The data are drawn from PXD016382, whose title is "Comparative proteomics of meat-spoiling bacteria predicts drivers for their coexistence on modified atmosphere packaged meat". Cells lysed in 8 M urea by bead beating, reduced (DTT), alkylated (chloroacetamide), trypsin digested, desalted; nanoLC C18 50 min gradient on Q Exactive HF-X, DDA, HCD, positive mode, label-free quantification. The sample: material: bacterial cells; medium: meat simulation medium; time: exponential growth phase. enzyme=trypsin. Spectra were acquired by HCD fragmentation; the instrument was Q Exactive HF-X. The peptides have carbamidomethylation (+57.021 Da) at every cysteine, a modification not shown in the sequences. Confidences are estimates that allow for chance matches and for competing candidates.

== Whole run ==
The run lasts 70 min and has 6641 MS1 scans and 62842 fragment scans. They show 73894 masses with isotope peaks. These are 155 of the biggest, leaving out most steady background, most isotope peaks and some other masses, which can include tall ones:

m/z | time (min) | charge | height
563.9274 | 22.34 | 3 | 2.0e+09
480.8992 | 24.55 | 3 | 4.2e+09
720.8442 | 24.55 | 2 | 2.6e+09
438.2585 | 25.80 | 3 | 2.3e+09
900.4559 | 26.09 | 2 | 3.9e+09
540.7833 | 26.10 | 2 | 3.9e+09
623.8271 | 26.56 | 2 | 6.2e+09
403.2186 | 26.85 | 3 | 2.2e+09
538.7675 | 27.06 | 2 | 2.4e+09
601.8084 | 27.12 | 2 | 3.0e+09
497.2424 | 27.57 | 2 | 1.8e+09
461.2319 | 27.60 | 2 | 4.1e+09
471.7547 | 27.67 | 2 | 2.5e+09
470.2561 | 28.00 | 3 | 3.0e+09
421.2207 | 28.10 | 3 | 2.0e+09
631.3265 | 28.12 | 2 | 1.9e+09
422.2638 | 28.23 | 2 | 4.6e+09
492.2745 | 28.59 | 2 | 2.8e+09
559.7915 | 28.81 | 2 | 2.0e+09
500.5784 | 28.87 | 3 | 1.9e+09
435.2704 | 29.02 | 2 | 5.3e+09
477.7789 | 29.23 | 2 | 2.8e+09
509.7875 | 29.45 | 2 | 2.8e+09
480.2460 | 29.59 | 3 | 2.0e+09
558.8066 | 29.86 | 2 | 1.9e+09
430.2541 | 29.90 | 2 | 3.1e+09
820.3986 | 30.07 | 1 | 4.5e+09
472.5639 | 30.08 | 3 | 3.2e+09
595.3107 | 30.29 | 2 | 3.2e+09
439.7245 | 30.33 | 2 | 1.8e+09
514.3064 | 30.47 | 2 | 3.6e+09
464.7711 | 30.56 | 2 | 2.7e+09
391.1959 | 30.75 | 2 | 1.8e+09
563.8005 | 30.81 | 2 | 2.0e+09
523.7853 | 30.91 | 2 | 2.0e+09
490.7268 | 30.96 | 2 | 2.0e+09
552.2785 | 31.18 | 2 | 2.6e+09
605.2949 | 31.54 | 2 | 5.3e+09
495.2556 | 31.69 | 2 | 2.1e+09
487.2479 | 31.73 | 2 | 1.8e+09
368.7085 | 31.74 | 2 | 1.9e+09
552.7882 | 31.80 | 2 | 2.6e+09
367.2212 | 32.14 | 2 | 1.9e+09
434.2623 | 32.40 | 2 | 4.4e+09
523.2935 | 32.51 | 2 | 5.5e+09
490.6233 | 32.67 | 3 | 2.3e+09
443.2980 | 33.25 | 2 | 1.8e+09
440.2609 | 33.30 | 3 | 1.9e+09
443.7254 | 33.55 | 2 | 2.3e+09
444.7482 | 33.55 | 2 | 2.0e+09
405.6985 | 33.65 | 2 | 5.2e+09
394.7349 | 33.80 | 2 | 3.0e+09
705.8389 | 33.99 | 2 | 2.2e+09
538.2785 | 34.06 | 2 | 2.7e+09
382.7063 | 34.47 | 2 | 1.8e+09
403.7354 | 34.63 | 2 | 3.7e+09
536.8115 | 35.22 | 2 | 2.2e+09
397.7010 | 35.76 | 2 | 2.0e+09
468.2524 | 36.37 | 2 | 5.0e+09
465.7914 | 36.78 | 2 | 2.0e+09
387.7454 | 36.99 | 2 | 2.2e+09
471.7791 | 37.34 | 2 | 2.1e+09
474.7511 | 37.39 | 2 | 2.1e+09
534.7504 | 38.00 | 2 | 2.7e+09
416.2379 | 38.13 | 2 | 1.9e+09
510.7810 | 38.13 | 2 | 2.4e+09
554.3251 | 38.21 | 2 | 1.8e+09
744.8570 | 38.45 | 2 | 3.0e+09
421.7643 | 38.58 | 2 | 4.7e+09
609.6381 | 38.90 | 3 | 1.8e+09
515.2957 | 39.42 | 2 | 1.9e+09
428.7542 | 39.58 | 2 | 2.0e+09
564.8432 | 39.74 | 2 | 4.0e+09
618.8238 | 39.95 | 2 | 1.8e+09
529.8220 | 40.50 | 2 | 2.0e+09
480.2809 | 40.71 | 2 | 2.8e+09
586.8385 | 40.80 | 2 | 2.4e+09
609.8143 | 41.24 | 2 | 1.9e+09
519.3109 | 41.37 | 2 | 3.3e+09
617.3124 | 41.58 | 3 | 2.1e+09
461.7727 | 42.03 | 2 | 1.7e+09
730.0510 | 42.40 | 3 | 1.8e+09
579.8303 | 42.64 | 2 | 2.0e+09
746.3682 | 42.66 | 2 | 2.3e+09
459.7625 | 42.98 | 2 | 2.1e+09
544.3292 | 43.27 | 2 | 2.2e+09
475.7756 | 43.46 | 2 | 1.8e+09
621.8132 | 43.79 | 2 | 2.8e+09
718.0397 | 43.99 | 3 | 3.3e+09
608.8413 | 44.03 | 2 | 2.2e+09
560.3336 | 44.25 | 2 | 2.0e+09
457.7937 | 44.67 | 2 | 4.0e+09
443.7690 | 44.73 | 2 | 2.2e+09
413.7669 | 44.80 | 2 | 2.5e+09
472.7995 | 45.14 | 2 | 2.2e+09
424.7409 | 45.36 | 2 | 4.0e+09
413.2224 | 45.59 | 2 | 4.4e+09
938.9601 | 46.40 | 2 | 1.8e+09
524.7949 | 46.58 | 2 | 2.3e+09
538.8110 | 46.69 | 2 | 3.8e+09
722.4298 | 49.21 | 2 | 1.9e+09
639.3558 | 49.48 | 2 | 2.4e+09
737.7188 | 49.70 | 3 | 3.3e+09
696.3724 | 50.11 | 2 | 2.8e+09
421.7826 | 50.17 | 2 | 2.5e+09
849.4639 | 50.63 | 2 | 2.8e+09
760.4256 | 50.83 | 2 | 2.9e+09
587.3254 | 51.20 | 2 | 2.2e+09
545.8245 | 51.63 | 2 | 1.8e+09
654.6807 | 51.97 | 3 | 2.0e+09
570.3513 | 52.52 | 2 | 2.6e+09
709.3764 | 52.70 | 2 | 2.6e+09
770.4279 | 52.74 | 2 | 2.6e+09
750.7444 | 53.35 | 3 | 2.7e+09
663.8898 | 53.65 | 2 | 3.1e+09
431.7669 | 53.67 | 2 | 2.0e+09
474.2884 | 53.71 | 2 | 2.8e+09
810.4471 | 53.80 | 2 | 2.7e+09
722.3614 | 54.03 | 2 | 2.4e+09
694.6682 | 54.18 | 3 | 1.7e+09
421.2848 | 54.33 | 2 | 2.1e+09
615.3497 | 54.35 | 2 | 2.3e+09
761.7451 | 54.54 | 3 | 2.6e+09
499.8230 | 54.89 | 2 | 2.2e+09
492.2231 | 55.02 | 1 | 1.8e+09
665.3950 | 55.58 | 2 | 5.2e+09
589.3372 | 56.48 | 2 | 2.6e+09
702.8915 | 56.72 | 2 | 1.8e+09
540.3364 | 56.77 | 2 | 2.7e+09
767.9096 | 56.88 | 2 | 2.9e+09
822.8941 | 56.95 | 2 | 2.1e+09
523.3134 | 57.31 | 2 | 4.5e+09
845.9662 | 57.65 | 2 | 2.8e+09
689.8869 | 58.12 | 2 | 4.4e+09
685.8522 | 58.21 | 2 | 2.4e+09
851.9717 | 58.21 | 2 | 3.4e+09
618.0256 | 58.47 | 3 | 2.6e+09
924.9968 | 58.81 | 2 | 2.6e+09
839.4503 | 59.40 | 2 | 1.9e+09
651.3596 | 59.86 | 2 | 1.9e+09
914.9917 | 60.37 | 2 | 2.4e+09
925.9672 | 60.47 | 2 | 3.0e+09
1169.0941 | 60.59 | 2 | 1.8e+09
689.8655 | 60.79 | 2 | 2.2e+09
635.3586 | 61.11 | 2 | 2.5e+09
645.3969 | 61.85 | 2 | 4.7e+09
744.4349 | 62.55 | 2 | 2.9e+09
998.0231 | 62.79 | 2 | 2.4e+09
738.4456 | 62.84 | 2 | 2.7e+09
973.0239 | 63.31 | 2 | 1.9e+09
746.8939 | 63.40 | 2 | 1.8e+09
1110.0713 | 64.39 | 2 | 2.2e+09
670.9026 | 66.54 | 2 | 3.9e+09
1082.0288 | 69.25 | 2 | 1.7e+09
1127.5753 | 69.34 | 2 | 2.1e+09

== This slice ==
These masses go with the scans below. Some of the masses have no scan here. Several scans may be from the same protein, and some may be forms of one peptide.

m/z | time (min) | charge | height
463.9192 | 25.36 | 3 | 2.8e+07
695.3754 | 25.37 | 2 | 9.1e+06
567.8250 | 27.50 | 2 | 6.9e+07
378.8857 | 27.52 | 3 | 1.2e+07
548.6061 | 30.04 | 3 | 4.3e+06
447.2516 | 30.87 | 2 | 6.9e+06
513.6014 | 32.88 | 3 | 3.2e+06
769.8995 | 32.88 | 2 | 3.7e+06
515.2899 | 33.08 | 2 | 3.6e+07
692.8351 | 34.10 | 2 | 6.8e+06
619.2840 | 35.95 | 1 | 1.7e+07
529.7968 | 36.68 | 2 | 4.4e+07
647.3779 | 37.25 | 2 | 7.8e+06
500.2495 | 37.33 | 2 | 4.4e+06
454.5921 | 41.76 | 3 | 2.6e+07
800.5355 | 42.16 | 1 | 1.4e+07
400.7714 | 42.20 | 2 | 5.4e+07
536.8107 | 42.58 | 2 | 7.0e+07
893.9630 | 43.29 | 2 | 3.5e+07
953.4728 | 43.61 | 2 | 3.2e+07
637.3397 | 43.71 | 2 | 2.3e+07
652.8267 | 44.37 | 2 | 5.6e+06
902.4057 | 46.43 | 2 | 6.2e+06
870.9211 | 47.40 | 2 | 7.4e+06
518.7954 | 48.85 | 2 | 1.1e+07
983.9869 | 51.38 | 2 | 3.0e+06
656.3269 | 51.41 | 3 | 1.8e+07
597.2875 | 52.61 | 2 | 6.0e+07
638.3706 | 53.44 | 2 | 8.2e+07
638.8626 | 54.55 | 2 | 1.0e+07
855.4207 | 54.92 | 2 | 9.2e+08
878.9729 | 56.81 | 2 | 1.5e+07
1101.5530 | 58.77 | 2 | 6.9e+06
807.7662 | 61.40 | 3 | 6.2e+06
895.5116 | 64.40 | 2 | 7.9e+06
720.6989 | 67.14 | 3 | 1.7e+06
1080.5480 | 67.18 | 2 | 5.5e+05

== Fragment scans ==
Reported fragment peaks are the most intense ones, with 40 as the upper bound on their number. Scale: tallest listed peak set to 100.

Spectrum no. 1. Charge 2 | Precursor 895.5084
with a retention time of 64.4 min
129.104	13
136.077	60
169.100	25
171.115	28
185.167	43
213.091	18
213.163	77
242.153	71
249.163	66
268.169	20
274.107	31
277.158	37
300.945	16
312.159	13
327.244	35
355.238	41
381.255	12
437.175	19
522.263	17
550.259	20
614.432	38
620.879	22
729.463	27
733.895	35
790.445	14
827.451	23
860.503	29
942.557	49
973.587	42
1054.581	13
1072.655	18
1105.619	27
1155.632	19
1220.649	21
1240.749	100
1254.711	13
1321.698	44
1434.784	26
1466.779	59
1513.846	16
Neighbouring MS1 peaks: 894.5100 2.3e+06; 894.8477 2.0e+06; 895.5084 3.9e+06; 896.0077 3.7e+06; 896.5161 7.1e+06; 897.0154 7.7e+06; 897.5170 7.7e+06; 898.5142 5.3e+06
Best match: YLSGEPAVLMN[+0.9840]GIALLK [0.90]
Protein: Pitrilysin family protein (RAK27_06505, A0AAW9K1V1)
Ion assignments:
* 129.104 = y1-H2O
* 136.077 = imm(Y)
* 242.153 = internal GIA
* 249.163 = a2
* 268.169 = internal PAV
* 274.107 = internal SGE
* 277.158 = b2
* 355.238 = internal GIAL
* 381.255 = internal PAVL
* 522.263 = a5
* 550.259 = b5
* 614.432 = y6
* 620.879 = y12^2
* 729.463 = y7
* 860.503 = y8
* 973.587 = y9
* 1072.655 = y10
* 1240.749 = y12
* 1513.846 = y15

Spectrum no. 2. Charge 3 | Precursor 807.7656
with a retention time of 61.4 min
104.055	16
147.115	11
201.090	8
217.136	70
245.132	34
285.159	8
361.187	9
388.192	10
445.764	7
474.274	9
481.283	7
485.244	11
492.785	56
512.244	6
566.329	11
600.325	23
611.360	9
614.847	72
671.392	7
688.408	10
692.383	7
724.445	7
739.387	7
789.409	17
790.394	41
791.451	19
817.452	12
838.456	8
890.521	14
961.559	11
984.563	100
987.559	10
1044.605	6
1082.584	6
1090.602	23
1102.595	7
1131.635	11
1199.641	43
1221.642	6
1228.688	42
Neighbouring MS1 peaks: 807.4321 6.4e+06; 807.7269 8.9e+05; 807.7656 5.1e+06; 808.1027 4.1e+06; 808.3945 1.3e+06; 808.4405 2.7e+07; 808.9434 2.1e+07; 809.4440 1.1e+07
Best match: LAHLEQVVAEMPDGLETIIGER as its M+1 isotope [0.99]
Protein: Multidrug resistance ABC transporter ATP-binding and permease protein (RAK27_04810, A0AAW9JRP8)
Ion assignments:
* 104.055 = imm(M)
* 361.187 = y3
* 445.764 = b8^2
* 474.274 = y4
* 481.283 = b9^2
* 512.244 = internal PDGLE
* 600.325 = y11^2
* 688.408 = y6
* 692.383 = b6
* 791.451 = b7
* 817.452 = y7
* 890.521 = b8
* 961.559 = b9
* 987.559 = y9
* 1090.602 = b10
* 1102.595 = y10
* 1199.641 = y11
* 1221.642 = b11

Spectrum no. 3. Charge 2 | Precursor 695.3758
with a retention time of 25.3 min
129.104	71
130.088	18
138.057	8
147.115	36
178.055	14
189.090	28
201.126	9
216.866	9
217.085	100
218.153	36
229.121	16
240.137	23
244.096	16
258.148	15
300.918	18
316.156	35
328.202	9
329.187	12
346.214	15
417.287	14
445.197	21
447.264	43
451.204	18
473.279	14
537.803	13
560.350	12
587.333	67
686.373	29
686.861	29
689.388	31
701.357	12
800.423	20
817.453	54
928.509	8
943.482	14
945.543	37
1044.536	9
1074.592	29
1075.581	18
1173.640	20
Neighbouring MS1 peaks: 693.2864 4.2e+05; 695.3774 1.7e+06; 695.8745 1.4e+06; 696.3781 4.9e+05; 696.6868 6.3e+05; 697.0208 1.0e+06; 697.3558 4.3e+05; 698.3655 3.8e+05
Best match: SEVEKQEITQAK [0.99]
Protein: Pitrilysin family protein (RAK27_06505, A0AAW9K1V1)
Ion assignments:
* 129.104 = y1-H2O
* 130.088 = y1-NH3
* 147.115 = y1
* 189.090 = a2
* 201.126 = y2-NH3
* 217.085 = b2
* 218.153 = y2
* 229.121 = internal EV
* 240.137 = internal EK-H2O
* 258.148 = internal EK
* 316.156 = b3
* 328.202 = y3-H2O
* 329.187 = y3-NH3
* 346.214 = y3
* 445.197 = b4
* 447.264 = y4
* 473.279 = y8^2
* 537.803 = y9^2
* 560.350 = y5
* 587.333 = y10^2
* 686.373 = precursor-H2O^2
* 686.861 = precursor-NH3^2
* 689.388 = y6
* 701.357 = b6
* 800.423 = y7-NH3
* 817.453 = y7
* 928.509 = y8-NH3
* 943.482 = b8
* 945.543 = y8
* 1044.536 = b9
* 1074.592 = y9

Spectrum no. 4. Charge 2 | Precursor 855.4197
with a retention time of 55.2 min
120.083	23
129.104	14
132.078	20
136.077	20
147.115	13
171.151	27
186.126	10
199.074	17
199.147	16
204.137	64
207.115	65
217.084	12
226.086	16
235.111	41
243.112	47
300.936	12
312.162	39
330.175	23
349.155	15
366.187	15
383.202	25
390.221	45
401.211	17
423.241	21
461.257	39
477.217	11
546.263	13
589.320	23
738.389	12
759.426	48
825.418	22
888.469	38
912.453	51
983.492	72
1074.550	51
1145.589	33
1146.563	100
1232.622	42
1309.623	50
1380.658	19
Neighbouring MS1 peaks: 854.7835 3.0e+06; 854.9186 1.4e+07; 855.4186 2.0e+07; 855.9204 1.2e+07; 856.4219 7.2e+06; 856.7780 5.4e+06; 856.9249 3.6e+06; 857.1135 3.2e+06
Best match: ESLAYYASSSLDTFR [0.99]
Protein: Pitrilysin family protein (RAK27_06505, A0AAW9K1V1)
Ion assignments:
* 120.083 = imm(F)
* 136.077 = imm(Y)
* 199.074 = b2-H2O
* 217.084 = b2
* 312.162 = b3-H2O
* 330.175 = b3
* 383.202 = b4-H2O
* 401.211 = b4
* 423.241 = y3
* 546.263 = b5-H2O
* 738.389 = y6
* 825.418 = y7
* 912.453 = y8
* 983.492 = y9
* 1146.563 = y10
* 1309.623 = y11
* 1380.658 = y12
Probably co-isolated: SFNQSAWEGLQAWGK, charge 2, m/z 854.92; its peaks: y1 147.115, y2 204.137, b2 235.111, b3 349.155, y3 390.221, y4 461.257, b4 477.217, y5 589.320, y7 759.426, y8 888.469, y9 1074.550, y10 1145.589, y11 1232.622

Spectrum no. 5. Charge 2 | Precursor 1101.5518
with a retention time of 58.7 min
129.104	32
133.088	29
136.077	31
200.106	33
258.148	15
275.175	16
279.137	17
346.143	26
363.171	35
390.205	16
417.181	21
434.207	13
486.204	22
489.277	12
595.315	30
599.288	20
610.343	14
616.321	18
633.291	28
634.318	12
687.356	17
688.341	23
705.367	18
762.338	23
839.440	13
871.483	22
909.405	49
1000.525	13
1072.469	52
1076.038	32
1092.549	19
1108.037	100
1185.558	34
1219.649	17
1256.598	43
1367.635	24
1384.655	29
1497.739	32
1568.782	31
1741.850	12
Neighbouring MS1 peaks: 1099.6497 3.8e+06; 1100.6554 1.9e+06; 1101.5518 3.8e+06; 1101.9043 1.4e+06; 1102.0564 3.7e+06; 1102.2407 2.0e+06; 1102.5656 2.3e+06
Best match: QAYASLALQALYFENEDQK [0.99]
Protein: Pitrilysin family protein (RAK27_06505, A0AAW9K1V1)
Ion assignments:
* 129.104 = y1-H2O
* 136.077 = imm(Y)
* 200.106 = b2
* 258.148 = y2-NH3
* 275.175 = y2
* 346.143 = b3-NH3
* 363.171 = b3
* 390.205 = y3
* 417.181 = b4-NH3
* 434.207 = b4
* 616.321 = b6-H2O
* 633.291 = y5
* 687.356 = b7-H2O
* 688.341 = b7-NH3
* 705.367 = b7
* 762.338 = y6
* 909.405 = y7
* 1000.525 = b10-NH3
* 1072.469 = y8
* 1092.549 = precursor-H2O^2
* 1185.558 = y9
* 1256.598 = y10
* 1367.635 = y11-NH3
* 1384.655 = y11
* 1497.739 = y12
* 1568.782 = y13

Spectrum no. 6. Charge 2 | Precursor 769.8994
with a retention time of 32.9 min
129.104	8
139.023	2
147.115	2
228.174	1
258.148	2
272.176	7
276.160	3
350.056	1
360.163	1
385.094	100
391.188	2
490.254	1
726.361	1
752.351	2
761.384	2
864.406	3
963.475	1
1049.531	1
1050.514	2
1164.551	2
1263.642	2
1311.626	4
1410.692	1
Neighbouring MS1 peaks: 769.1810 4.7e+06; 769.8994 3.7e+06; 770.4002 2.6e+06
Best match: KVFNSVSSAEVDEK [0.99]
Protein: Rrf2 family transcriptional regulator (RAK27_05915, A0AAW9K484)
Ion assignments:
* 129.104 = y1-H2O
* 147.115 = y1
* 228.174 = b2
* 258.148 = y2-H2O
* 276.160 = y2
* 391.188 = y3
* 490.254 = y4
* 761.384 = precursor-NH3^2
* 864.406 = y8
* 963.475 = y9
* 1049.531 = b10
* 1050.514 = y10
* 1164.551 = y11
* 1263.642 = b12
* 1311.626 = y12
* 1410.692 = y13

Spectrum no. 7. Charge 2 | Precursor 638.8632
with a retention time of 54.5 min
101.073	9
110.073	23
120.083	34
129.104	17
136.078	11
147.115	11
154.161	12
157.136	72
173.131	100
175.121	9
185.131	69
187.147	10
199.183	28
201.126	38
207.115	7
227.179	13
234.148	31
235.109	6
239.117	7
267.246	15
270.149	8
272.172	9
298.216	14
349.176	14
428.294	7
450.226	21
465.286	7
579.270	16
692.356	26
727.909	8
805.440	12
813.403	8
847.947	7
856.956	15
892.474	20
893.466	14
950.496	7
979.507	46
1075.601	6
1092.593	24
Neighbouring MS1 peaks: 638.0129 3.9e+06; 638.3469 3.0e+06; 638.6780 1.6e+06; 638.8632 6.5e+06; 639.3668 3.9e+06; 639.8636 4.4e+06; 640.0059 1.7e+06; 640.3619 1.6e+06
Best match: ALLSSILETN[+0.9840]SK [0.90]; ALLSSLLETN[+0.9840]SK [0.05]
The I/L forms fit the peaks equally well.
Protein: Pitrilysin family protein (RAK27_06505, A0AAW9K1V1)
Ion assignments for the leading candidate:
* 129.104 = y1-H2O
* 147.115 = y1
* 157.136 = a2
* 173.131 = internal LS-CO
* 185.131 = b2
* 199.183 = internal LL-CO
* 201.126 = internal LS
* 227.179 = internal LL
* 234.148 = y2
* 298.216 = b3
* 349.176 = y3
* 450.226 = y4
* 579.270 = y5
* 692.356 = y6
* 805.440 = y7
* 892.474 = y8
* 979.507 = y9
* 1092.593 = y10

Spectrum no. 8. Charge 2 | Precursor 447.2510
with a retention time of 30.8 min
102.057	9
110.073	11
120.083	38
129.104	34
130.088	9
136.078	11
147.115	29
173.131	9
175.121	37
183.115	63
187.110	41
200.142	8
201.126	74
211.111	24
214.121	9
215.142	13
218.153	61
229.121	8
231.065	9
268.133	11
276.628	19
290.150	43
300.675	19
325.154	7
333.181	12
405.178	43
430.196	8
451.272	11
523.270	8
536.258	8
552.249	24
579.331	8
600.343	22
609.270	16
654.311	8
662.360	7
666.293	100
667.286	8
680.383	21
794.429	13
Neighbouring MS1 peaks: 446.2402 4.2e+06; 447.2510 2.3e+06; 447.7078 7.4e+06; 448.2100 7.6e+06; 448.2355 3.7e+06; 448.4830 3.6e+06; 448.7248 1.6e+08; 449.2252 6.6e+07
Best match: VNTQIYR [0.90]
Protein: Multidrug resistance ABC transporter ATP-binding and permease protein (RAK27_04810, A0AAW9JRP8)
Ion assignments:
* 136.078 = imm(Y)
* 175.121 = y1
* 214.121 = b2
* 451.272 = y3
* 579.331 = y4
* 680.383 = y5
* 794.429 = y6

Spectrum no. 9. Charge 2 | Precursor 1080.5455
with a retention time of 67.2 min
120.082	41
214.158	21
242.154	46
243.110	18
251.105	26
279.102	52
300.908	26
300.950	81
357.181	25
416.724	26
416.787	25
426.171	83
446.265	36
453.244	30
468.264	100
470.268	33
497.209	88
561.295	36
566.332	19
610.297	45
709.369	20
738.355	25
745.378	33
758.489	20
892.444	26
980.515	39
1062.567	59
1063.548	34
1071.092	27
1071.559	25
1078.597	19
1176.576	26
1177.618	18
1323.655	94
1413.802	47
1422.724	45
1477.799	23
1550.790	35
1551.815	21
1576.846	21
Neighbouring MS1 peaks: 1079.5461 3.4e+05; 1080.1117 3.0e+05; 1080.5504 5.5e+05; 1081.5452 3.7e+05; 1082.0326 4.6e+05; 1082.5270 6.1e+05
Best match: DYFALQVFNGLFGGYPHSK [0.99]
Protein: Pitrilysin family protein (RAK27_06505, A0AAW9K1V1)
Ion assignments:
* 120.082 = imm(F)
* 214.158 = internal LQ-CO
* 242.154 = internal LQ
* 251.105 = a2
* 279.102 = b2
* 426.171 = b3
* 468.264 = y4
* 497.209 = b4
* 610.297 = b5
* 738.355 = b6
* 745.378 = y7
* 892.444 = y8
* 1062.567 = y10
* 1071.559 = precursor-H2O^2
* 1176.576 = y11
* 1323.655 = y12
* 1422.724 = y13
* 1550.790 = y14

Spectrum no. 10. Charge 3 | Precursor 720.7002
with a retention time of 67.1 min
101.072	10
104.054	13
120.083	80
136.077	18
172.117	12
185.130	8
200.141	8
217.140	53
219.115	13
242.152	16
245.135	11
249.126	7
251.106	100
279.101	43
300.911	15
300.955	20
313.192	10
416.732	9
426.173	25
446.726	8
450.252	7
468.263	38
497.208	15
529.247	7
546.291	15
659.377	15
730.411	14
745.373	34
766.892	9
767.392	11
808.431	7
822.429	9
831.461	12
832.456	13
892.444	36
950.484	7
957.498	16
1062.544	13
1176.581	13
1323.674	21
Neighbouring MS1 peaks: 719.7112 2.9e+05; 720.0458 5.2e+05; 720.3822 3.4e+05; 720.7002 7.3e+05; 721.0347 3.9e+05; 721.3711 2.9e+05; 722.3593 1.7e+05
The same neutral mass as scan 9, at another charge and at about the same time. Recurring here: scan 9's b3, b4, y4, y7, y8, y10, y11 and y12.
Best match: DYFALQVFNGLFGGYPHSK [0.99]
Protein: Pitrilysin family protein (RAK27_06505, A0AAW9K1V1)
Ion assignments:
* 101.072 = imm(Q)
* 120.083 = imm(F)
* 136.077 = imm(Y)
* 185.130 = internal AL
* 219.115 = internal FA
* 242.152 = internal LQ
* 251.106 = a2
* 279.101 = b2
* 313.192 = internal ALQ
* 426.173 = b3
* 446.726 = y8^2
* 450.252 = y4-H2O
* 468.263 = y4
* 497.208 = b4
* 745.373 = y7
* 766.892 = y14-H2O^2
* 767.392 = y14-NH3^2
* 892.444 = y8
* 1062.544 = y10
* 1176.581 = y11
* 1323.674 = y12

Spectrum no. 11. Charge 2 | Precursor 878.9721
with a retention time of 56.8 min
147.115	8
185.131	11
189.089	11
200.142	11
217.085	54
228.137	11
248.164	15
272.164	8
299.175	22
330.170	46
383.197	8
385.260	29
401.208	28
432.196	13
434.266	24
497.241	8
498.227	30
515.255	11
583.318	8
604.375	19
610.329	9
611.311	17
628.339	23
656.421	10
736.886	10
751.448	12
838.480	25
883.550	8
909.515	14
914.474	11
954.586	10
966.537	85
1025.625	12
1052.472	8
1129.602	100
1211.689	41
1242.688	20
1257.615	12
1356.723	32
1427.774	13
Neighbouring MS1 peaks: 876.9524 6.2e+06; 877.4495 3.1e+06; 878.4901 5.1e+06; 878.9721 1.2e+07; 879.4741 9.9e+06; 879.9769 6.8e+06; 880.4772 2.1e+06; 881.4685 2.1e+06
Best match: SELANLYGASFGLSVTK [0.99]
Protein: Pitrilysin family protein (RAK27_06505, A0AAW9K1V1)
Ion assignments:
* 147.115 = y1
* 185.131 = internal LA
* 189.089 = a2
* 200.142 = internal NL-CO
* 217.085 = b2
* 228.137 = internal NL
* 248.164 = y2
* 299.175 = internal LAN
* 330.170 = b3
* 383.197 = b4-H2O
* 401.208 = b4
* 434.266 = y4
* 497.241 = b5-H2O
* 498.227 = b5-NH3
* 515.255 = b5
* 604.375 = y6
* 610.329 = b6-H2O
* 611.311 = b6-NH3
* 628.339 = b6
* 751.448 = y7
* 838.480 = y8
* 909.515 = y9
* 966.537 = y10
* 1129.602 = y11
* 1242.688 = y12
* 1356.723 = y13
* 1427.774 = y14

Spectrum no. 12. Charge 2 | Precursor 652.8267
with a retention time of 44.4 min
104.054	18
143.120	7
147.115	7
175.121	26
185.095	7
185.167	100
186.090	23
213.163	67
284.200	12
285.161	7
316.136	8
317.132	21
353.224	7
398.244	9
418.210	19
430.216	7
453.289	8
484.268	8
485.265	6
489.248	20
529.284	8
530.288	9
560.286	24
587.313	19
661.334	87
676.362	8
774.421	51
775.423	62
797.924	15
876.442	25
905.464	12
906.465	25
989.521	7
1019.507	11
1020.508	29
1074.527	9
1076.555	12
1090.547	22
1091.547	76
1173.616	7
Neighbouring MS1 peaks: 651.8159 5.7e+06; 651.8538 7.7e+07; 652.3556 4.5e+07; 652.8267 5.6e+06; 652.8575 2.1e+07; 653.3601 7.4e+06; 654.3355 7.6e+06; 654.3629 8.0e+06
Best match: MPSIGTAEELEK [0.90]
Protein: Pitrilysin family protein (RAK27_06505, A0AAW9K1V1)
Ion assignments:
* 104.054 = imm(M)
* 147.115 = y1
* 316.136 = b3
* 430.216 = y8-NH3^2
* 587.313 = y11^2
* 876.442 = y8
* 989.521 = y9
* 1076.555 = y10
* 1173.616 = y11
Probably co-isolated: LVANMITAAGADR, charge 2, m/z 651.85; its peaks: y1 175.121, b2 213.163, b3 284.200, b4 398.244, y4 418.210, y5 489.248, b5 529.284, y6 560.286, y7 661.334, y8 774.421, y9 905.464, y10 1019.507, y11 1090.547

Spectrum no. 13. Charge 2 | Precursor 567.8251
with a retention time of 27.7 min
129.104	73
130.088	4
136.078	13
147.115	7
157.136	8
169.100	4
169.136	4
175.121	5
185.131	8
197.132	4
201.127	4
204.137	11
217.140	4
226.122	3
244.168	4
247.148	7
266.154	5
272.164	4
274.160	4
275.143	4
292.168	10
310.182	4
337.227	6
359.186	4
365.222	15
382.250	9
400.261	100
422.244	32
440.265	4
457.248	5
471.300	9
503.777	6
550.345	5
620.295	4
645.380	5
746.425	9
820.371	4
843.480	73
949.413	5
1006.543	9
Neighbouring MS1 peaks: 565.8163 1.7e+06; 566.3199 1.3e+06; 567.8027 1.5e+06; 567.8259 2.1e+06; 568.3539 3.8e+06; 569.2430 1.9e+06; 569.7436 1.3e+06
Best match: KYPTQTQLR [0.99]
Protein: Pitrilysin family protein (RAK27_06505, A0AAW9K1V1)
Ion assignments:
* 136.078 = imm(Y)
* 175.121 = y1
* 274.160 = b2-H2O
* 275.143 = b2-NH3
* 292.168 = b2
* 422.244 = y7^2
* 503.777 = y8^2
* 645.380 = y5
* 746.425 = y6
* 843.480 = y7
* 1006.543 = y8

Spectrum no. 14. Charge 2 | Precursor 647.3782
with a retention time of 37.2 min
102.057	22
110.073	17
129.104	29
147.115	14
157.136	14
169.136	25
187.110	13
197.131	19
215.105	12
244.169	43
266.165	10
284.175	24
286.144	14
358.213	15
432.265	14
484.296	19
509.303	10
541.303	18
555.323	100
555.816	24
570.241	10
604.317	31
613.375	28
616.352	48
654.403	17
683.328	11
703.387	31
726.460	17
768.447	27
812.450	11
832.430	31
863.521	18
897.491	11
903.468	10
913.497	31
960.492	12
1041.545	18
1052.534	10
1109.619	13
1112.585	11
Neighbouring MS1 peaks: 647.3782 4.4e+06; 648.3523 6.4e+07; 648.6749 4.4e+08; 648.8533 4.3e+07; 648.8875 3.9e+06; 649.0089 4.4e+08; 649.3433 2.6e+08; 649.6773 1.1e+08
Best match: AIPVTSSVINHR [0.90]
Protein: Rrf2 family transcriptional regulator (RAK27_05915, A0AAW9K484)
Ion assignments:
* 110.073 = imm(H)
* 157.136 = a2
* 812.450 = y7
* 913.497 = y8
* 1109.619 = y10

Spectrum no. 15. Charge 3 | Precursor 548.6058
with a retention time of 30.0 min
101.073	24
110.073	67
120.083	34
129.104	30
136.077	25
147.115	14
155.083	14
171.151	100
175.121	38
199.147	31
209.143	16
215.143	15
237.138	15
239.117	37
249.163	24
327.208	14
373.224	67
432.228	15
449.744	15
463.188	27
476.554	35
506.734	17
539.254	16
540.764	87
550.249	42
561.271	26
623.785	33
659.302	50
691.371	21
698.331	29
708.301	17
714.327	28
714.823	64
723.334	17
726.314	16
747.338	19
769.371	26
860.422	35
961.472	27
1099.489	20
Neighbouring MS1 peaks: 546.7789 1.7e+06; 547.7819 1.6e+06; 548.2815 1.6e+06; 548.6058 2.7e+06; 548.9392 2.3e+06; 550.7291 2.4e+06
Best match: VVQAFSNEAHEQER [0.99]
Protein: Multidrug resistance ABC transporter ATP-binding and permease protein (RAK27_04810, A0AAW9JRP8)
Ion assignments:
* 101.073 = imm(Q)
* 110.073 = imm(H)
* 120.083 = imm(F)
* 171.151 = a2
* 175.121 = y1
* 199.147 = b2
* 327.208 = b3
* 432.228 = y3
* 506.734 = y8^2
* 550.249 = y9^2
* 561.271 = y4
* 623.785 = y10^2
* 659.302 = y11^2
* 698.331 = y5
* 714.327 = y12-H2O^2
* 714.823 = y12-NH3^2
* 723.334 = y12^2
* 769.371 = y6
* 1099.489 = y9

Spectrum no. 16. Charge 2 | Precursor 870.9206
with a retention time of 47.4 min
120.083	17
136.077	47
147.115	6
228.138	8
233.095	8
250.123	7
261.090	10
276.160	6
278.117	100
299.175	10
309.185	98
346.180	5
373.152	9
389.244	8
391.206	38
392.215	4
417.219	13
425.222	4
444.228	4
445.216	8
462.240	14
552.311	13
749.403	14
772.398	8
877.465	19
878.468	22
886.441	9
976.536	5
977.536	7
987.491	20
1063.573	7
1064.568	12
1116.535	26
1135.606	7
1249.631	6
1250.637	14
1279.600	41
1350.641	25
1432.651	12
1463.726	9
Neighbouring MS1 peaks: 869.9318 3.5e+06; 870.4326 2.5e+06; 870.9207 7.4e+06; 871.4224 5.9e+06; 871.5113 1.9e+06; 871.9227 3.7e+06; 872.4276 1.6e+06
Best match: YNLAYETNGYYLEK [0.99]
Protein: Pitrilysin family protein (RAK27_06505, A0AAW9K1V1)
Ion assignments:
* 136.077 = imm(Y)
* 147.115 = y1
* 228.138 = internal NL
* 250.123 = a2
* 261.090 = b2-NH3
* 276.160 = y2
* 278.117 = b2
* 299.175 = internal NLA
* 389.244 = y3
* 391.206 = b3
* 444.228 = b4-H2O
* 445.216 = b4-NH3
* 462.240 = b4
* 552.311 = y4
* 772.398 = y6
* 886.441 = y7
* 987.491 = y8
* 1116.535 = y9
* 1279.600 = y10
* 1350.641 = y11
* 1463.726 = y12
Probably co-isolated: EFNVDASVGAPQVSYR, charge 2, m/z 869.93; its peaks: y3 425.222, y6 749.403, y8 877.465, y9 976.536, y10 1063.573, y12 1249.631

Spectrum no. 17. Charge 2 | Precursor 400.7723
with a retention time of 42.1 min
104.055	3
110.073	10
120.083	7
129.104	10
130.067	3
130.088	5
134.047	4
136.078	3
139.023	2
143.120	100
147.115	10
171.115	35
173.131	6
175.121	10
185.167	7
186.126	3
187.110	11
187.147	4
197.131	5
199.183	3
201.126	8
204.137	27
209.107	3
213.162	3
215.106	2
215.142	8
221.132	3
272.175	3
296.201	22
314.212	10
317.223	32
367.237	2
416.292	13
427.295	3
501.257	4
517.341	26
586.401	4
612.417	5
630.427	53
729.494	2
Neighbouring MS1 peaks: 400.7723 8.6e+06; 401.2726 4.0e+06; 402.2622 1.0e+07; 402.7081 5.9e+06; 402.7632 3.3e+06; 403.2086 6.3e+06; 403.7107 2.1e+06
Best match: AVLTVIGK [0.99]
Protein: UPF0237 protein RAK27_07595 (RAK27_07595, A0AAW9JPZ4)
Ion assignments:
* 129.104 = y1-H2O
* 130.088 = y1-NH3
* 143.120 = a2
* 147.115 = y1
* 171.115 = b2
* 173.131 = internal TV-CO
* 185.167 = internal VL-CO
* 186.126 = y2-H2O
* 187.110 = y2-NH3
* 187.147 = internal LT-CO
* 197.131 = internal LT-H2O
* 201.126 = internal TV
* 204.137 = y2
* 213.162 = internal VL
* 215.142 = internal LT
* 296.201 = internal VLT-H2O
* 314.212 = internal VLT
* 317.223 = y3
* 367.237 = b4-H2O
* 416.292 = y4
* 427.295 = internal LTVI
* 517.341 = y5
* 612.417 = y6-H2O
* 630.427 = y6
* 729.494 = y7

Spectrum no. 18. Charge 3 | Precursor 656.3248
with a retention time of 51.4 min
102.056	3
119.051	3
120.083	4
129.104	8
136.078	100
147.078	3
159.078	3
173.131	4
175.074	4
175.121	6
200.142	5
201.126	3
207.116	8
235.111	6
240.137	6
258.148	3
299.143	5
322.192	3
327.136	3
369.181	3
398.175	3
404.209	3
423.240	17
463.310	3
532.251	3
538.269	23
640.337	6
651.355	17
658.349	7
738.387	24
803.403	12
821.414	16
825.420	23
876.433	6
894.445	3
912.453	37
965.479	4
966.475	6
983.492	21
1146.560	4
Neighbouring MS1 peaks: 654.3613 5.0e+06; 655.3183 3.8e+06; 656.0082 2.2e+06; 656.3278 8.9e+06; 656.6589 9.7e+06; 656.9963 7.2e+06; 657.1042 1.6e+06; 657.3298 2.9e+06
Against scan 4, this peptide measures about 257.13 Da heavier. Shared peaks include scan 4's y3, y6, y7, y8, y9 and y10. Shifted by that mass: scan 4's b4 to 658.349 (b6 here).
Best match: EKESLAYYASSSLDTFR [0.99]
Protein: Pitrilysin family protein (RAK27_06505, A0AAW9K1V1)
Ion assignments:
* 102.056 = a1
* 120.083 = imm(F)
* 136.078 = imm(Y)
* 147.078 = internal SS-CO
* 159.078 = internal AS
* 173.131 = internal SL-CO
* 175.074 = internal SS
* 175.121 = y1
* 201.126 = internal SL
* 207.116 = internal AY-CO
* 235.111 = internal AY
* 240.137 = b2-H2O
* 258.148 = b2
* 299.143 = internal YY-CO
* 322.192 = y2
* 327.136 = internal YY
* 369.181 = b3-H2O
* 398.175 = internal AYY
* 404.209 = y7-H2O^2
* 423.240 = y3
* 538.269 = y4
* 640.337 = b6-H2O
* 651.355 = y5
* 658.349 = b6
* 738.387 = y6
* 803.403 = b7-H2O
* 821.414 = b7
* 825.420 = y7
* 894.445 = y8-H2O
* 912.453 = y8
* 965.479 = y9-H2O
* 966.475 = b8-H2O
* 983.492 = y9
* 1146.560 = y10

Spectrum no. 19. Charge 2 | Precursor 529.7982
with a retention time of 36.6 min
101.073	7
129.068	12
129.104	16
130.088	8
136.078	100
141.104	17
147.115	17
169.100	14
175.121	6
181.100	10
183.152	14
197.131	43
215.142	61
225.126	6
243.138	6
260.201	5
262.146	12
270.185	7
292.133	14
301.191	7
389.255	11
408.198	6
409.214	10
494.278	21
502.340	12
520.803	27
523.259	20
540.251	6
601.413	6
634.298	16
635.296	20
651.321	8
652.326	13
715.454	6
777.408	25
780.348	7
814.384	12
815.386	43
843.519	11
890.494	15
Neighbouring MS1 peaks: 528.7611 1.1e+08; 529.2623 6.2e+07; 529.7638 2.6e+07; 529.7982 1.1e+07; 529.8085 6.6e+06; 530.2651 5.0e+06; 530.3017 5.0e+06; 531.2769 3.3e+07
Best match: APIDAETITK [0.90]
Protein: Pitrilysin family protein (RAK27_06505, A0AAW9K1V1)
Ion assignments:
* 129.104 = y1-H2O
* 130.088 = y1-NH3
* 141.104 = a2
* 147.115 = y1
* 169.100 = b2
* 494.278 = y9^2
* 777.408 = y7
* 890.494 = y8
Probably co-isolated: QSGANVILTR, charge 2, m/z 529.81; its peaks: y1 175.121, y3 389.255, y4 502.340, y5 601.413, y6 715.454, y8 843.519

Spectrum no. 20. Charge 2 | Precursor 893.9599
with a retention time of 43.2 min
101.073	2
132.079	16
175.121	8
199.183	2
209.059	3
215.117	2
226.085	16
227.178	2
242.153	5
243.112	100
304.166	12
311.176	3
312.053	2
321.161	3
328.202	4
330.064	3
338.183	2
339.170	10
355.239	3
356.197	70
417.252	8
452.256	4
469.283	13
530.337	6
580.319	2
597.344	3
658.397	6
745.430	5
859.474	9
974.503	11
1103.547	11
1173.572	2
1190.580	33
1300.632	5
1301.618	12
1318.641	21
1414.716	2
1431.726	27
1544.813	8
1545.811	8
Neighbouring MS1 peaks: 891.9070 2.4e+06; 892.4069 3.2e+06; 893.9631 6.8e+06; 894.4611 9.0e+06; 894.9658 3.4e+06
Best match: NQILQSEDNSGALIER [0.99]
Protein: Pitrilysin family protein (RAK27_06505, A0AAW9K1V1)
Ion assignments:
* 101.073 = imm(Q)
* 175.121 = y1
* 199.183 = internal IL-CO
* 215.117 = a2
* 226.085 = b2-NH3
* 227.178 = internal IL
* 242.153 = internal QI
* 243.112 = b2
* 304.166 = y2
* 328.202 = a3
* 338.183 = b3-H2O
* 339.170 = b3-NH3
* 355.239 = internal QIL
* 356.197 = b3
* 417.252 = y3
* 452.256 = b4-NH3
* 469.283 = b4
* 530.337 = y4
* 580.319 = b5-NH3
* 597.344 = b5
* 658.397 = y6
* 745.430 = y7
* 859.474 = y8
* 974.503 = y9
* 1103.547 = y10
* 1190.580 = y11
* 1300.632 = y12-H2O
* 1301.618 = y12-NH3
* 1318.641 = y12
* 1431.726 = y13
* 1544.813 = y14
* 1545.811 = y14 13C

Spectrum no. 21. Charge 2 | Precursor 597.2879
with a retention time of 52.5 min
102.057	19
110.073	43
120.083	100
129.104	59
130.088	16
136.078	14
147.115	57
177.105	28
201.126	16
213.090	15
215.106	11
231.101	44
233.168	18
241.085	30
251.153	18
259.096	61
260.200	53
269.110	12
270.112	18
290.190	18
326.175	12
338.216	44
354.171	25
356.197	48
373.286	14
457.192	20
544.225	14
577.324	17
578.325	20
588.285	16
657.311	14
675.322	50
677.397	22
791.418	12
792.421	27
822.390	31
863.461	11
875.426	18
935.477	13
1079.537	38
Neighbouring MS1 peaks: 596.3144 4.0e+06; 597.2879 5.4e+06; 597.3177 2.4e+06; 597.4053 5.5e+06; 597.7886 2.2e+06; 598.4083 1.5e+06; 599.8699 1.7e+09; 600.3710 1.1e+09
Best match: EELFSTMHSL [0.99]
Protein: UPF0237 protein RAK27_07595 (RAK27_07595, A0AAW9JPZ4)
Ion assignments:
* 102.057 = a1
* 110.073 = imm(H)
* 120.083 = imm(F)
* 201.126 = y2-H2O
* 231.101 = a2
* 241.085 = b2-H2O
* 259.096 = b2
* 269.110 = internal MH
* 354.171 = b3-H2O
* 356.197 = y3
* 457.192 = internal STMH
* 588.285 = y5
* 657.311 = y6-H2O
* 675.322 = y6
* 822.390 = y7
* 935.477 = y8

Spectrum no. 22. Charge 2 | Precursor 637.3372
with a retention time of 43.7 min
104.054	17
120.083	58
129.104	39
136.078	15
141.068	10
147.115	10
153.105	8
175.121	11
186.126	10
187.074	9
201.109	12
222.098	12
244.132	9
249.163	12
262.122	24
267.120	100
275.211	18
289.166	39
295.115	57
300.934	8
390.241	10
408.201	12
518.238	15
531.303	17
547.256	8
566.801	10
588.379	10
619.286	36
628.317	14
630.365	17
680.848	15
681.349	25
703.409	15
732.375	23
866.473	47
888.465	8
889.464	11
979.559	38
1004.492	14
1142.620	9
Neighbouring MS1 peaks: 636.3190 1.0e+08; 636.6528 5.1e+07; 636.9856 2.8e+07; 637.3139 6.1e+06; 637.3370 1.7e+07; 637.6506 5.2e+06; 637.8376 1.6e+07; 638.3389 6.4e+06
Best match: MYIYDVVDKK [0.99]
Protein: Pitrilysin family protein (RAK27_06505, A0AAW9K1V1)
Ion assignments:
* 104.054 = imm(M)
* 129.104 = y1-H2O
* 136.078 = imm(Y)
* 147.115 = y1
* 244.132 = internal DK
* 267.120 = a2
* 275.211 = y2
* 295.115 = b2
* 390.241 = y3
* 408.201 = b3
* 588.379 = y5
* 703.409 = y6
* 866.473 = y7
* 979.559 = y8
* 1142.620 = y9
Probably co-isolated: ADFNVPMKDGVITNDNR, charge 3, m/z 635.99; its peaks: y1 175.121, b2 187.074, y2 289.166, y4 518.238, b5 547.256, y5 619.286, y6 732.375, y8 888.465

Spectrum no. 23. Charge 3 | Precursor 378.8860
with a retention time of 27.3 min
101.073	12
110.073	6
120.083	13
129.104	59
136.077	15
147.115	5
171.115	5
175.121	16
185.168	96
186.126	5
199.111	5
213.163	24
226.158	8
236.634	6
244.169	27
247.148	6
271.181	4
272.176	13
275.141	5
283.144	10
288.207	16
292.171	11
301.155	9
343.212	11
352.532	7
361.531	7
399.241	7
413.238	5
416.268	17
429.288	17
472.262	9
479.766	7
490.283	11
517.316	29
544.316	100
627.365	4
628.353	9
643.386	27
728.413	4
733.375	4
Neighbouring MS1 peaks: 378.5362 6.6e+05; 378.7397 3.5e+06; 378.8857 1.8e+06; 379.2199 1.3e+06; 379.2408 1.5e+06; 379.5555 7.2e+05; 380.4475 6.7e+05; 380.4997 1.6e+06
Best match: KYPTQTQLR [0.99]
Protein: Pitrilysin family protein (RAK27_06505, A0AAW9K1V1)
Ion assignments:
* 101.073 = imm(Q)
* 136.077 = imm(Y)
* 175.121 = y1
* 236.634 = b4-H2O^2
* 271.181 = y2-NH3
* 275.141 = b2-NH3
* 288.207 = y2
* 292.171 = b2
* 301.155 = b5-NH3^2
* 399.241 = y3-NH3
* 413.238 = y7-H2O^2
* 416.268 = y3
* 472.262 = b4-H2O
* 517.316 = y4
* 627.365 = y5-H2O
* 628.353 = y5-NH3
* 728.413 = y6-H2O

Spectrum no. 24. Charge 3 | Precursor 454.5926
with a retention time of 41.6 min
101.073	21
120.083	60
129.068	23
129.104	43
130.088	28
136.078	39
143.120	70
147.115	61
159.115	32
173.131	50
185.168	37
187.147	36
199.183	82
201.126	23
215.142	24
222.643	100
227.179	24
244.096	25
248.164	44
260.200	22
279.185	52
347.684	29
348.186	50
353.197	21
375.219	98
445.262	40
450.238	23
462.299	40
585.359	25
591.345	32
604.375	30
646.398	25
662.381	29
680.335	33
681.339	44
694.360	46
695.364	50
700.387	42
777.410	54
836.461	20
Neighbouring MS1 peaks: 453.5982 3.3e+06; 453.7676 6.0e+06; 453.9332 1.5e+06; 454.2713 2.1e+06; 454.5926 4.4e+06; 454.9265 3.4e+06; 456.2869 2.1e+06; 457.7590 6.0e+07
Best match: FRAPIDAETITK [0.99]
Protein: Pitrilysin family protein (RAK27_06505, A0AAW9K1V1)
Ion assignments:
* 120.083 = imm(F)
* 129.104 = y1-H2O
* 130.088 = y1-NH3
* 147.115 = y1
* 187.147 = internal TI-CO
* 215.142 = internal TI
* 248.164 = y2
* 375.219 = b3
* 462.299 = y4
* 585.359 = b5
* 591.345 = y5
* 662.381 = y6
* 700.387 = b6
* 777.410 = y7

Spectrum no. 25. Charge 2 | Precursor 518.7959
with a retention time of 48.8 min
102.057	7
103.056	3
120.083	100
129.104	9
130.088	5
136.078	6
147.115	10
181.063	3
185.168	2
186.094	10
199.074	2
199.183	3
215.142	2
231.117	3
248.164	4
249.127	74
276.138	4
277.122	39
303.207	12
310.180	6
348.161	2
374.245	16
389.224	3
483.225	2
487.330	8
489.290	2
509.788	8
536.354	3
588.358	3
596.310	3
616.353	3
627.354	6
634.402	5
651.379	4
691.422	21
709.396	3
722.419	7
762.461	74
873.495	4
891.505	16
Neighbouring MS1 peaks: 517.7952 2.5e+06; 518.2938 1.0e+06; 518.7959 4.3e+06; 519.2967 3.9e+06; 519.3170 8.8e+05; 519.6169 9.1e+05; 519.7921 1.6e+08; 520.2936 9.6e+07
Best match: QSVADLLYK [0.90]
Protein: Rrf2 family transcriptional regulator (RAK27_05915, A0AAW9K484)
Ion assignments:
* 129.104 = y1-H2O
* 130.088 = y1-NH3
* 136.078 = imm(Y)
* 147.115 = y1
* 199.074 = b2-NH3
* 310.180 = y2
* 483.225 = b5-H2O
* 509.788 = precursor-H2O^2
* 536.354 = y4
* 596.310 = b6-H2O
* 651.379 = y5
* 709.396 = b7-H2O
* 722.419 = y6
Probably co-isolated: FEAGFIAGVK, charge 2, m/z 519.79; its peaks: b2 277.122, y3 303.207, b3 348.161, y4 374.245, y5 487.330, y6 634.402, y7 691.422, y8 762.461, y9 891.505

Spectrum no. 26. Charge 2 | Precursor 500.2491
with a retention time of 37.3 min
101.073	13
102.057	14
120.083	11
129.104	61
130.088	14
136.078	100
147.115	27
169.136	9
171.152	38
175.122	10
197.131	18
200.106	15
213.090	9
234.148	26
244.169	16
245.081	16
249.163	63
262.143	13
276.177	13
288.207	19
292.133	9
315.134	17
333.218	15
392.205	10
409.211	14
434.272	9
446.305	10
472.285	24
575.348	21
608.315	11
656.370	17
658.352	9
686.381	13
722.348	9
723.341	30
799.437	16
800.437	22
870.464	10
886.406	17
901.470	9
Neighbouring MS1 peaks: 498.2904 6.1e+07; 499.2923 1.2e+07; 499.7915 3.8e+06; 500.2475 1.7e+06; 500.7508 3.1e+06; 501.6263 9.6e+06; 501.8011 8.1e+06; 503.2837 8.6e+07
Best match: LYDAQFKD [0.90]
Protein: Multidrug resistance ABC transporter ATP-binding and permease protein (RAK27_04810, A0AAW9JRP8)
Ion assignments:
* 101.073 = imm(Q)
* 120.083 = imm(F)
* 136.078 = imm(Y)
* 249.163 = a2
* 262.143 = y2
* 315.134 = internal DAQ
* 409.211 = y3
* 608.315 = y5
* 723.341 = y6
* 886.406 = y7

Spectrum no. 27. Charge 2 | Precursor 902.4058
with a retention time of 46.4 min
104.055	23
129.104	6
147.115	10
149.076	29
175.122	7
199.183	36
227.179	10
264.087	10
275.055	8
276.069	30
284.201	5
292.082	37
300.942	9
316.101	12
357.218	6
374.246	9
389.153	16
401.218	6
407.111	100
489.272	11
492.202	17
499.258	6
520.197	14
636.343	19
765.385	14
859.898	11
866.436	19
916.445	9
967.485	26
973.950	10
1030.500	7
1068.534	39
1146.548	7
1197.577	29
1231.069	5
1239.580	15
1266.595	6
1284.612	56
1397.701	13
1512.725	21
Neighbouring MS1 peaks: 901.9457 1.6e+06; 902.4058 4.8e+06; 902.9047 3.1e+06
Best match: MCDLSETTTEFDQVK [0.99]
Protein: UPF0237 protein RAK27_07595 (RAK27_07595, A0AAW9JPZ4)
Ion assignments:
* 104.055 = imm(M)
* 129.104 = y1-H2O
* 147.115 = y1
* 264.087 = a2
* 276.069 = internal CD
* 292.082 = b2
* 357.218 = y3-NH3
* 374.246 = y3
* 389.153 = internal CDL
* 407.111 = b3
* 489.272 = y4
* 492.202 = a4
* 520.197 = b4
* 636.343 = y5
* 765.385 = y6
* 866.436 = y7
* 967.485 = y8
* 1068.534 = y9
* 1197.577 = y10
* 1266.595 = y11-H2O
* 1284.612 = y11
* 1397.701 = y12
* 1512.725 = y13

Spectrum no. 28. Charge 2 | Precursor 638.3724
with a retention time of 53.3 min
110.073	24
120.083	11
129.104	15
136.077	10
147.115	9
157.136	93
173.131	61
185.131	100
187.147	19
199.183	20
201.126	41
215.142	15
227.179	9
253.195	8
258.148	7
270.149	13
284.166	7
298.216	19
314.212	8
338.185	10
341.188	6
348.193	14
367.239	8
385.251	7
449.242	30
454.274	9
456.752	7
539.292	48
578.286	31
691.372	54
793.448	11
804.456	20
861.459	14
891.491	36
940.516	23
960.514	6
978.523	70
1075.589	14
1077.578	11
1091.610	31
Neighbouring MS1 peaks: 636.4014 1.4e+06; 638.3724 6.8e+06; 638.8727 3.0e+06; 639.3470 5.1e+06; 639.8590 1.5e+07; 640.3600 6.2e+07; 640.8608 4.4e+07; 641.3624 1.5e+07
Relative to scan 7, this peptide measures about 0.98 Da lighter. The peaks in common include that scan's b2, b3 and y1. Shifted by that mass: that scan's y3 to 348.193, y4 to 449.242, y5 to 578.286, y6 to 691.372, y7 to 804.456.
Best match: ALLSSILETNSK [0.95]
Protein: Pitrilysin family protein (RAK27_06505, A0AAW9K1V1)
Ion assignments:
* 129.104 = y1-H2O
* 147.115 = y1
* 157.136 = a2
* 173.131 = internal LS-CO
* 185.131 = b2
* 199.183 = internal LL-CO
* 201.126 = internal LS
* 227.179 = internal LL
* 298.216 = b3
* 314.212 = internal LLS
* 348.193 = y3
* 367.239 = b4-H2O
* 385.251 = b4
* 449.242 = y4
* 454.274 = b5-H2O
* 578.286 = y5
* 691.372 = y6
* 804.456 = y7
* 891.491 = y8
* 960.514 = y9-H2O
* 978.523 = y9
* 1091.610 = y10

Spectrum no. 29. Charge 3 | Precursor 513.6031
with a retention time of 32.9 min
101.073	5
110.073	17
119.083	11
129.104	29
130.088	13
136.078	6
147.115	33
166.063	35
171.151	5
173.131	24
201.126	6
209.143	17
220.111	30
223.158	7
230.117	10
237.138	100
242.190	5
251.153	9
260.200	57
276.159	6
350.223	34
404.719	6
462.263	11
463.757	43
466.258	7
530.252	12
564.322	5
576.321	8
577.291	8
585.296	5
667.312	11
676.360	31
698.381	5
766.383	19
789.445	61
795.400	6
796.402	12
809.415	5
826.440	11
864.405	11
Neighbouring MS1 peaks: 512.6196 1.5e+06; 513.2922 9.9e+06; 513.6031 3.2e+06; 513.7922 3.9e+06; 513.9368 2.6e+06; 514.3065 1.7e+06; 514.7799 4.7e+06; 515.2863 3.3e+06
Same neutral mass as scan 6, in a different charge state and at about the same time. Shared peaks include that scan's y1, y2 and y8.
Best match: KVFNSVSSAEVDEK [0.90]
Protein: Rrf2 family transcriptional regulator (RAK27_05915, A0AAW9K484)
Ion assignments:
* 130.088 = y1-NH3
* 147.115 = y1
* 276.159 = y2
* 576.321 = b5
* 864.405 = y8

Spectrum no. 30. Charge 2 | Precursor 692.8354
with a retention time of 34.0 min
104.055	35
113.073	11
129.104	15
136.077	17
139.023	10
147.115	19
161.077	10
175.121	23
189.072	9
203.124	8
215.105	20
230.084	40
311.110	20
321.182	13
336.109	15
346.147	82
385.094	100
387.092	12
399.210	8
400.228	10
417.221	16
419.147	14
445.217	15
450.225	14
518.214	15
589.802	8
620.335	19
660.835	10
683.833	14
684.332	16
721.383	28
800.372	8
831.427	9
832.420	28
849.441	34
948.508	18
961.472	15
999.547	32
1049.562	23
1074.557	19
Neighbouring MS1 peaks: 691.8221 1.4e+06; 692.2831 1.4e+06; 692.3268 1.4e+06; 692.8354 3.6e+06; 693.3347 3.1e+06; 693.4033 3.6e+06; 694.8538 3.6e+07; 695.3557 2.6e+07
Best match: GMM[+15.9949]TVQTGIESSK [0.98]
Protein: Pitrilysin family protein (RAK27_06505, A0AAW9K1V1)
Ion assignments:
* 104.055 = imm(M)
* 129.104 = y1-H2O
* 147.115 = y1
* 161.077 = a2
* 189.072 = b2
* 321.182 = y3
* 336.109 = b3
* 400.228 = internal QTGI
* 419.147 = b4-H2O
* 450.225 = y4
* 518.214 = b5-H2O
* 589.802 = y11-H2O^2
* 620.335 = y6
* 660.835 = precursor-CH4SO^2
* 683.833 = precursor-H2O^2
* 684.332 = precursor-H2O^2 13C
* 721.383 = y7
* 831.427 = y8-H2O
* 832.420 = y8-NH3
* 849.441 = y8
* 948.508 = y9
* 1049.562 = y10

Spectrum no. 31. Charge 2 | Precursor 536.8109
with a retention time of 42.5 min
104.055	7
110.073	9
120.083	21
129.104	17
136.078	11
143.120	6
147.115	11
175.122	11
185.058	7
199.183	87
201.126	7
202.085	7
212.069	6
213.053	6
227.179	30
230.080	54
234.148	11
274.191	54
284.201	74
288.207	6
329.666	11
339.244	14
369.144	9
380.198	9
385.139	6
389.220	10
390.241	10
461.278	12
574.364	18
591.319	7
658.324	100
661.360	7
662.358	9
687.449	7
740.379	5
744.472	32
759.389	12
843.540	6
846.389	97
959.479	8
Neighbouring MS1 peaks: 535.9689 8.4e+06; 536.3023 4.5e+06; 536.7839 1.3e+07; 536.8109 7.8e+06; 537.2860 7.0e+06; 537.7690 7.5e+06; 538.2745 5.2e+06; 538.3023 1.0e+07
Best match: DNVGIIAGVSK [0.99]
Protein: UPF0237 protein RAK27_07595 (RAK27_07595, A0AAW9JPZ4)
Ion assignments:
* 129.104 = y1-H2O
* 147.115 = y1
* 202.085 = a2
* 212.069 = b2-H2O
* 213.053 = b2-NH3
* 230.080 = b2
* 234.148 = y2
* 369.144 = b4-NH3
* 390.241 = y4
* 461.278 = y5
* 574.364 = y6
* 687.449 = y7
* 744.472 = y8
* 843.540 = y9
Probably co-isolated: IIGMPGDDVR, charge 2, m/z 536.78; its peaks: y1 175.122, b2 227.179, y2 274.191, b3 284.201, y3 389.220, y6 658.324, y8 846.389, y9 959.479

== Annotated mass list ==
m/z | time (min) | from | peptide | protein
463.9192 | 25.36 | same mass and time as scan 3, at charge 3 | SEVEKQEITQAK | Pitrilysin family protein (A0AAW9K1V1)
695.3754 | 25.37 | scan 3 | SEVEKQEITQAK | Pitrilysin family protein (A0AAW9K1V1)
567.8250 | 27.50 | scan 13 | KYPTQTQLR | Pitrilysin family protein (A0AAW9K1V1)
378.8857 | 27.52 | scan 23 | KYPTQTQLR | Pitrilysin family protein (A0AAW9K1V1)
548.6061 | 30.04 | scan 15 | VVQAFSNEAHEQER | Multidrug resistance ABC transporter ATP-binding and permease protein (A0AAW9JRP8)
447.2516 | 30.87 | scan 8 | VNTQIYR | Multidrug resistance ABC transporter ATP-binding and permease protein (A0AAW9JRP8)
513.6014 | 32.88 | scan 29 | KVFNSVSSAEVDEK | Rrf2 family transcriptional regulator (A0AAW9K484)
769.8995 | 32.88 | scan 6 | KVFNSVSSAEVDEK | Rrf2 family transcriptional regulator (A0AAW9K484)
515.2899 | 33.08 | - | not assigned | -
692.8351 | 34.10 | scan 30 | GMM[+15.9949]TVQTGIESSK | Pitrilysin family protein (A0AAW9K1V1)
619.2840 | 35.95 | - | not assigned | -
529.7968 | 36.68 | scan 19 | APIDAETITK | Pitrilysin family protein (A0AAW9K1V1)
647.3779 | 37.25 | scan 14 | AIPVTSSVINHR | Rrf2 family transcriptional regulator (A0AAW9K484)
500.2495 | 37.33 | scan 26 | LYDAQFKD | Multidrug resistance ABC transporter ATP-binding and permease protein (A0AAW9JRP8)
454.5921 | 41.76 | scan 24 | FRAPIDAETITK | Pitrilysin family protein (A0AAW9K1V1)
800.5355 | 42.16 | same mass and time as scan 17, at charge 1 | AVLTVIGK | UPF0237 protein RAK27_07595 (A0AAW9JPZ4)
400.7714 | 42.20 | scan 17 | AVLTVIGK | UPF0237 protein RAK27_07595 (A0AAW9JPZ4)
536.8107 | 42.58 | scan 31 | DNVGIIAGVSK | UPF0237 protein RAK27_07595 (A0AAW9JPZ4)
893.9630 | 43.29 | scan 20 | NQILQSEDNSGALIER | Pitrilysin family protein (A0AAW9K1V1)
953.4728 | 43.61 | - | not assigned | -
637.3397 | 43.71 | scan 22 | MYIYDVVDKK | Pitrilysin family protein (A0AAW9K1V1)
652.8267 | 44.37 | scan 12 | MPSIGTAEELEK | Pitrilysin family protein (A0AAW9K1V1)
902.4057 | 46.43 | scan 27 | MCDLSETTTEFDQVK | UPF0237 protein RAK27_07595 (A0AAW9JPZ4)
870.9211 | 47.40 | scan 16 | YNLAYETNGYYLEK | Pitrilysin family protein (A0AAW9K1V1)
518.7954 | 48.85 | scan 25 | QSVADLLYK | Rrf2 family transcriptional regulator (A0AAW9K484)
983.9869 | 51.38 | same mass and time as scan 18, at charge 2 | EKESLAYYASSSLDTFR | Pitrilysin family protein (A0AAW9K1V1)
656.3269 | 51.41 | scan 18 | EKESLAYYASSSLDTFR | Pitrilysin family protein (A0AAW9K1V1)
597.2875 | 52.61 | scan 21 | EELFSTMHSL | UPF0237 protein RAK27_07595 (A0AAW9JPZ4)
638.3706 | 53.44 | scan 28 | ALLSSILETNSK | Pitrilysin family protein (A0AAW9K1V1)
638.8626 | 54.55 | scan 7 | ALLSSILETN[+0.9840]SK | Pitrilysin family protein (A0AAW9K1V1)
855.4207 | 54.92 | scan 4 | ESLAYYASSSLDTFR | Pitrilysin family protein (A0AAW9K1V1)
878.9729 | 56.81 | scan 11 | SELANLYGASFGLSVTK | Pitrilysin family protein (A0AAW9K1V1)
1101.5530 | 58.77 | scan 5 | QAYASLALQALYFENEDQK | Pitrilysin family protein (A0AAW9K1V1)
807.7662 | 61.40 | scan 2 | LAHLEQVVAEMPDGLETIIGER as its M+1 isotope | Multidrug resistance ABC transporter ATP-binding and permease protein (A0AAW9JRP8)
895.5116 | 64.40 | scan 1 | YLSGEPAVLMN[+0.9840]GIALLK | Pitrilysin family protein (A0AAW9K1V1)
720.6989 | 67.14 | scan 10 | DYFALQVFNGLFGGYPHSK | Pitrilysin family protein (A0AAW9K1V1)
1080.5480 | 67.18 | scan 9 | DYFALQVFNGLFGGYPHSK | Pitrilysin family protein (A0AAW9K1V1)

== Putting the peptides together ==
- Scans 1, 3, 4, 5, 7, 9, 10, 11, 12, 13, 16, 18, 19, 20, 22, 23, 24, 28 and 30: 16 peptides of Pitrilysin family protein (RAK27_06505, A0AAW9K1V1). These scans cover residues 28-39, 41-78, 96-112, 149-179, 242-286, 293-322 and 356-381 of its 418 residues.
- Scans 2, 8, 15 and 26: 4 peptides of Multidrug resistance ABC transporter ATP-binding and permease protein (RAK27_04810, A0AAW9JRP8). These scans cover residues 181-187, 205-218, 445-466 and 564-571 of its 571 residues.
- Scans 6, 14, 25 and 29: 3 peptides of Rrf2 family transcriptional regulator (RAK27_05915, A0AAW9K484). These scans cover residues 23-34, 132-140 and 164-177 of its 177 residues.
- Scans 17, 21, 27 and 31: 4 peptides of UPF0237 protein RAK27_07595 (RAK27_07595, A0AAW9JPZ4). These scans cover residues 3-21, 47-61 and 80-89 of its 89 residues.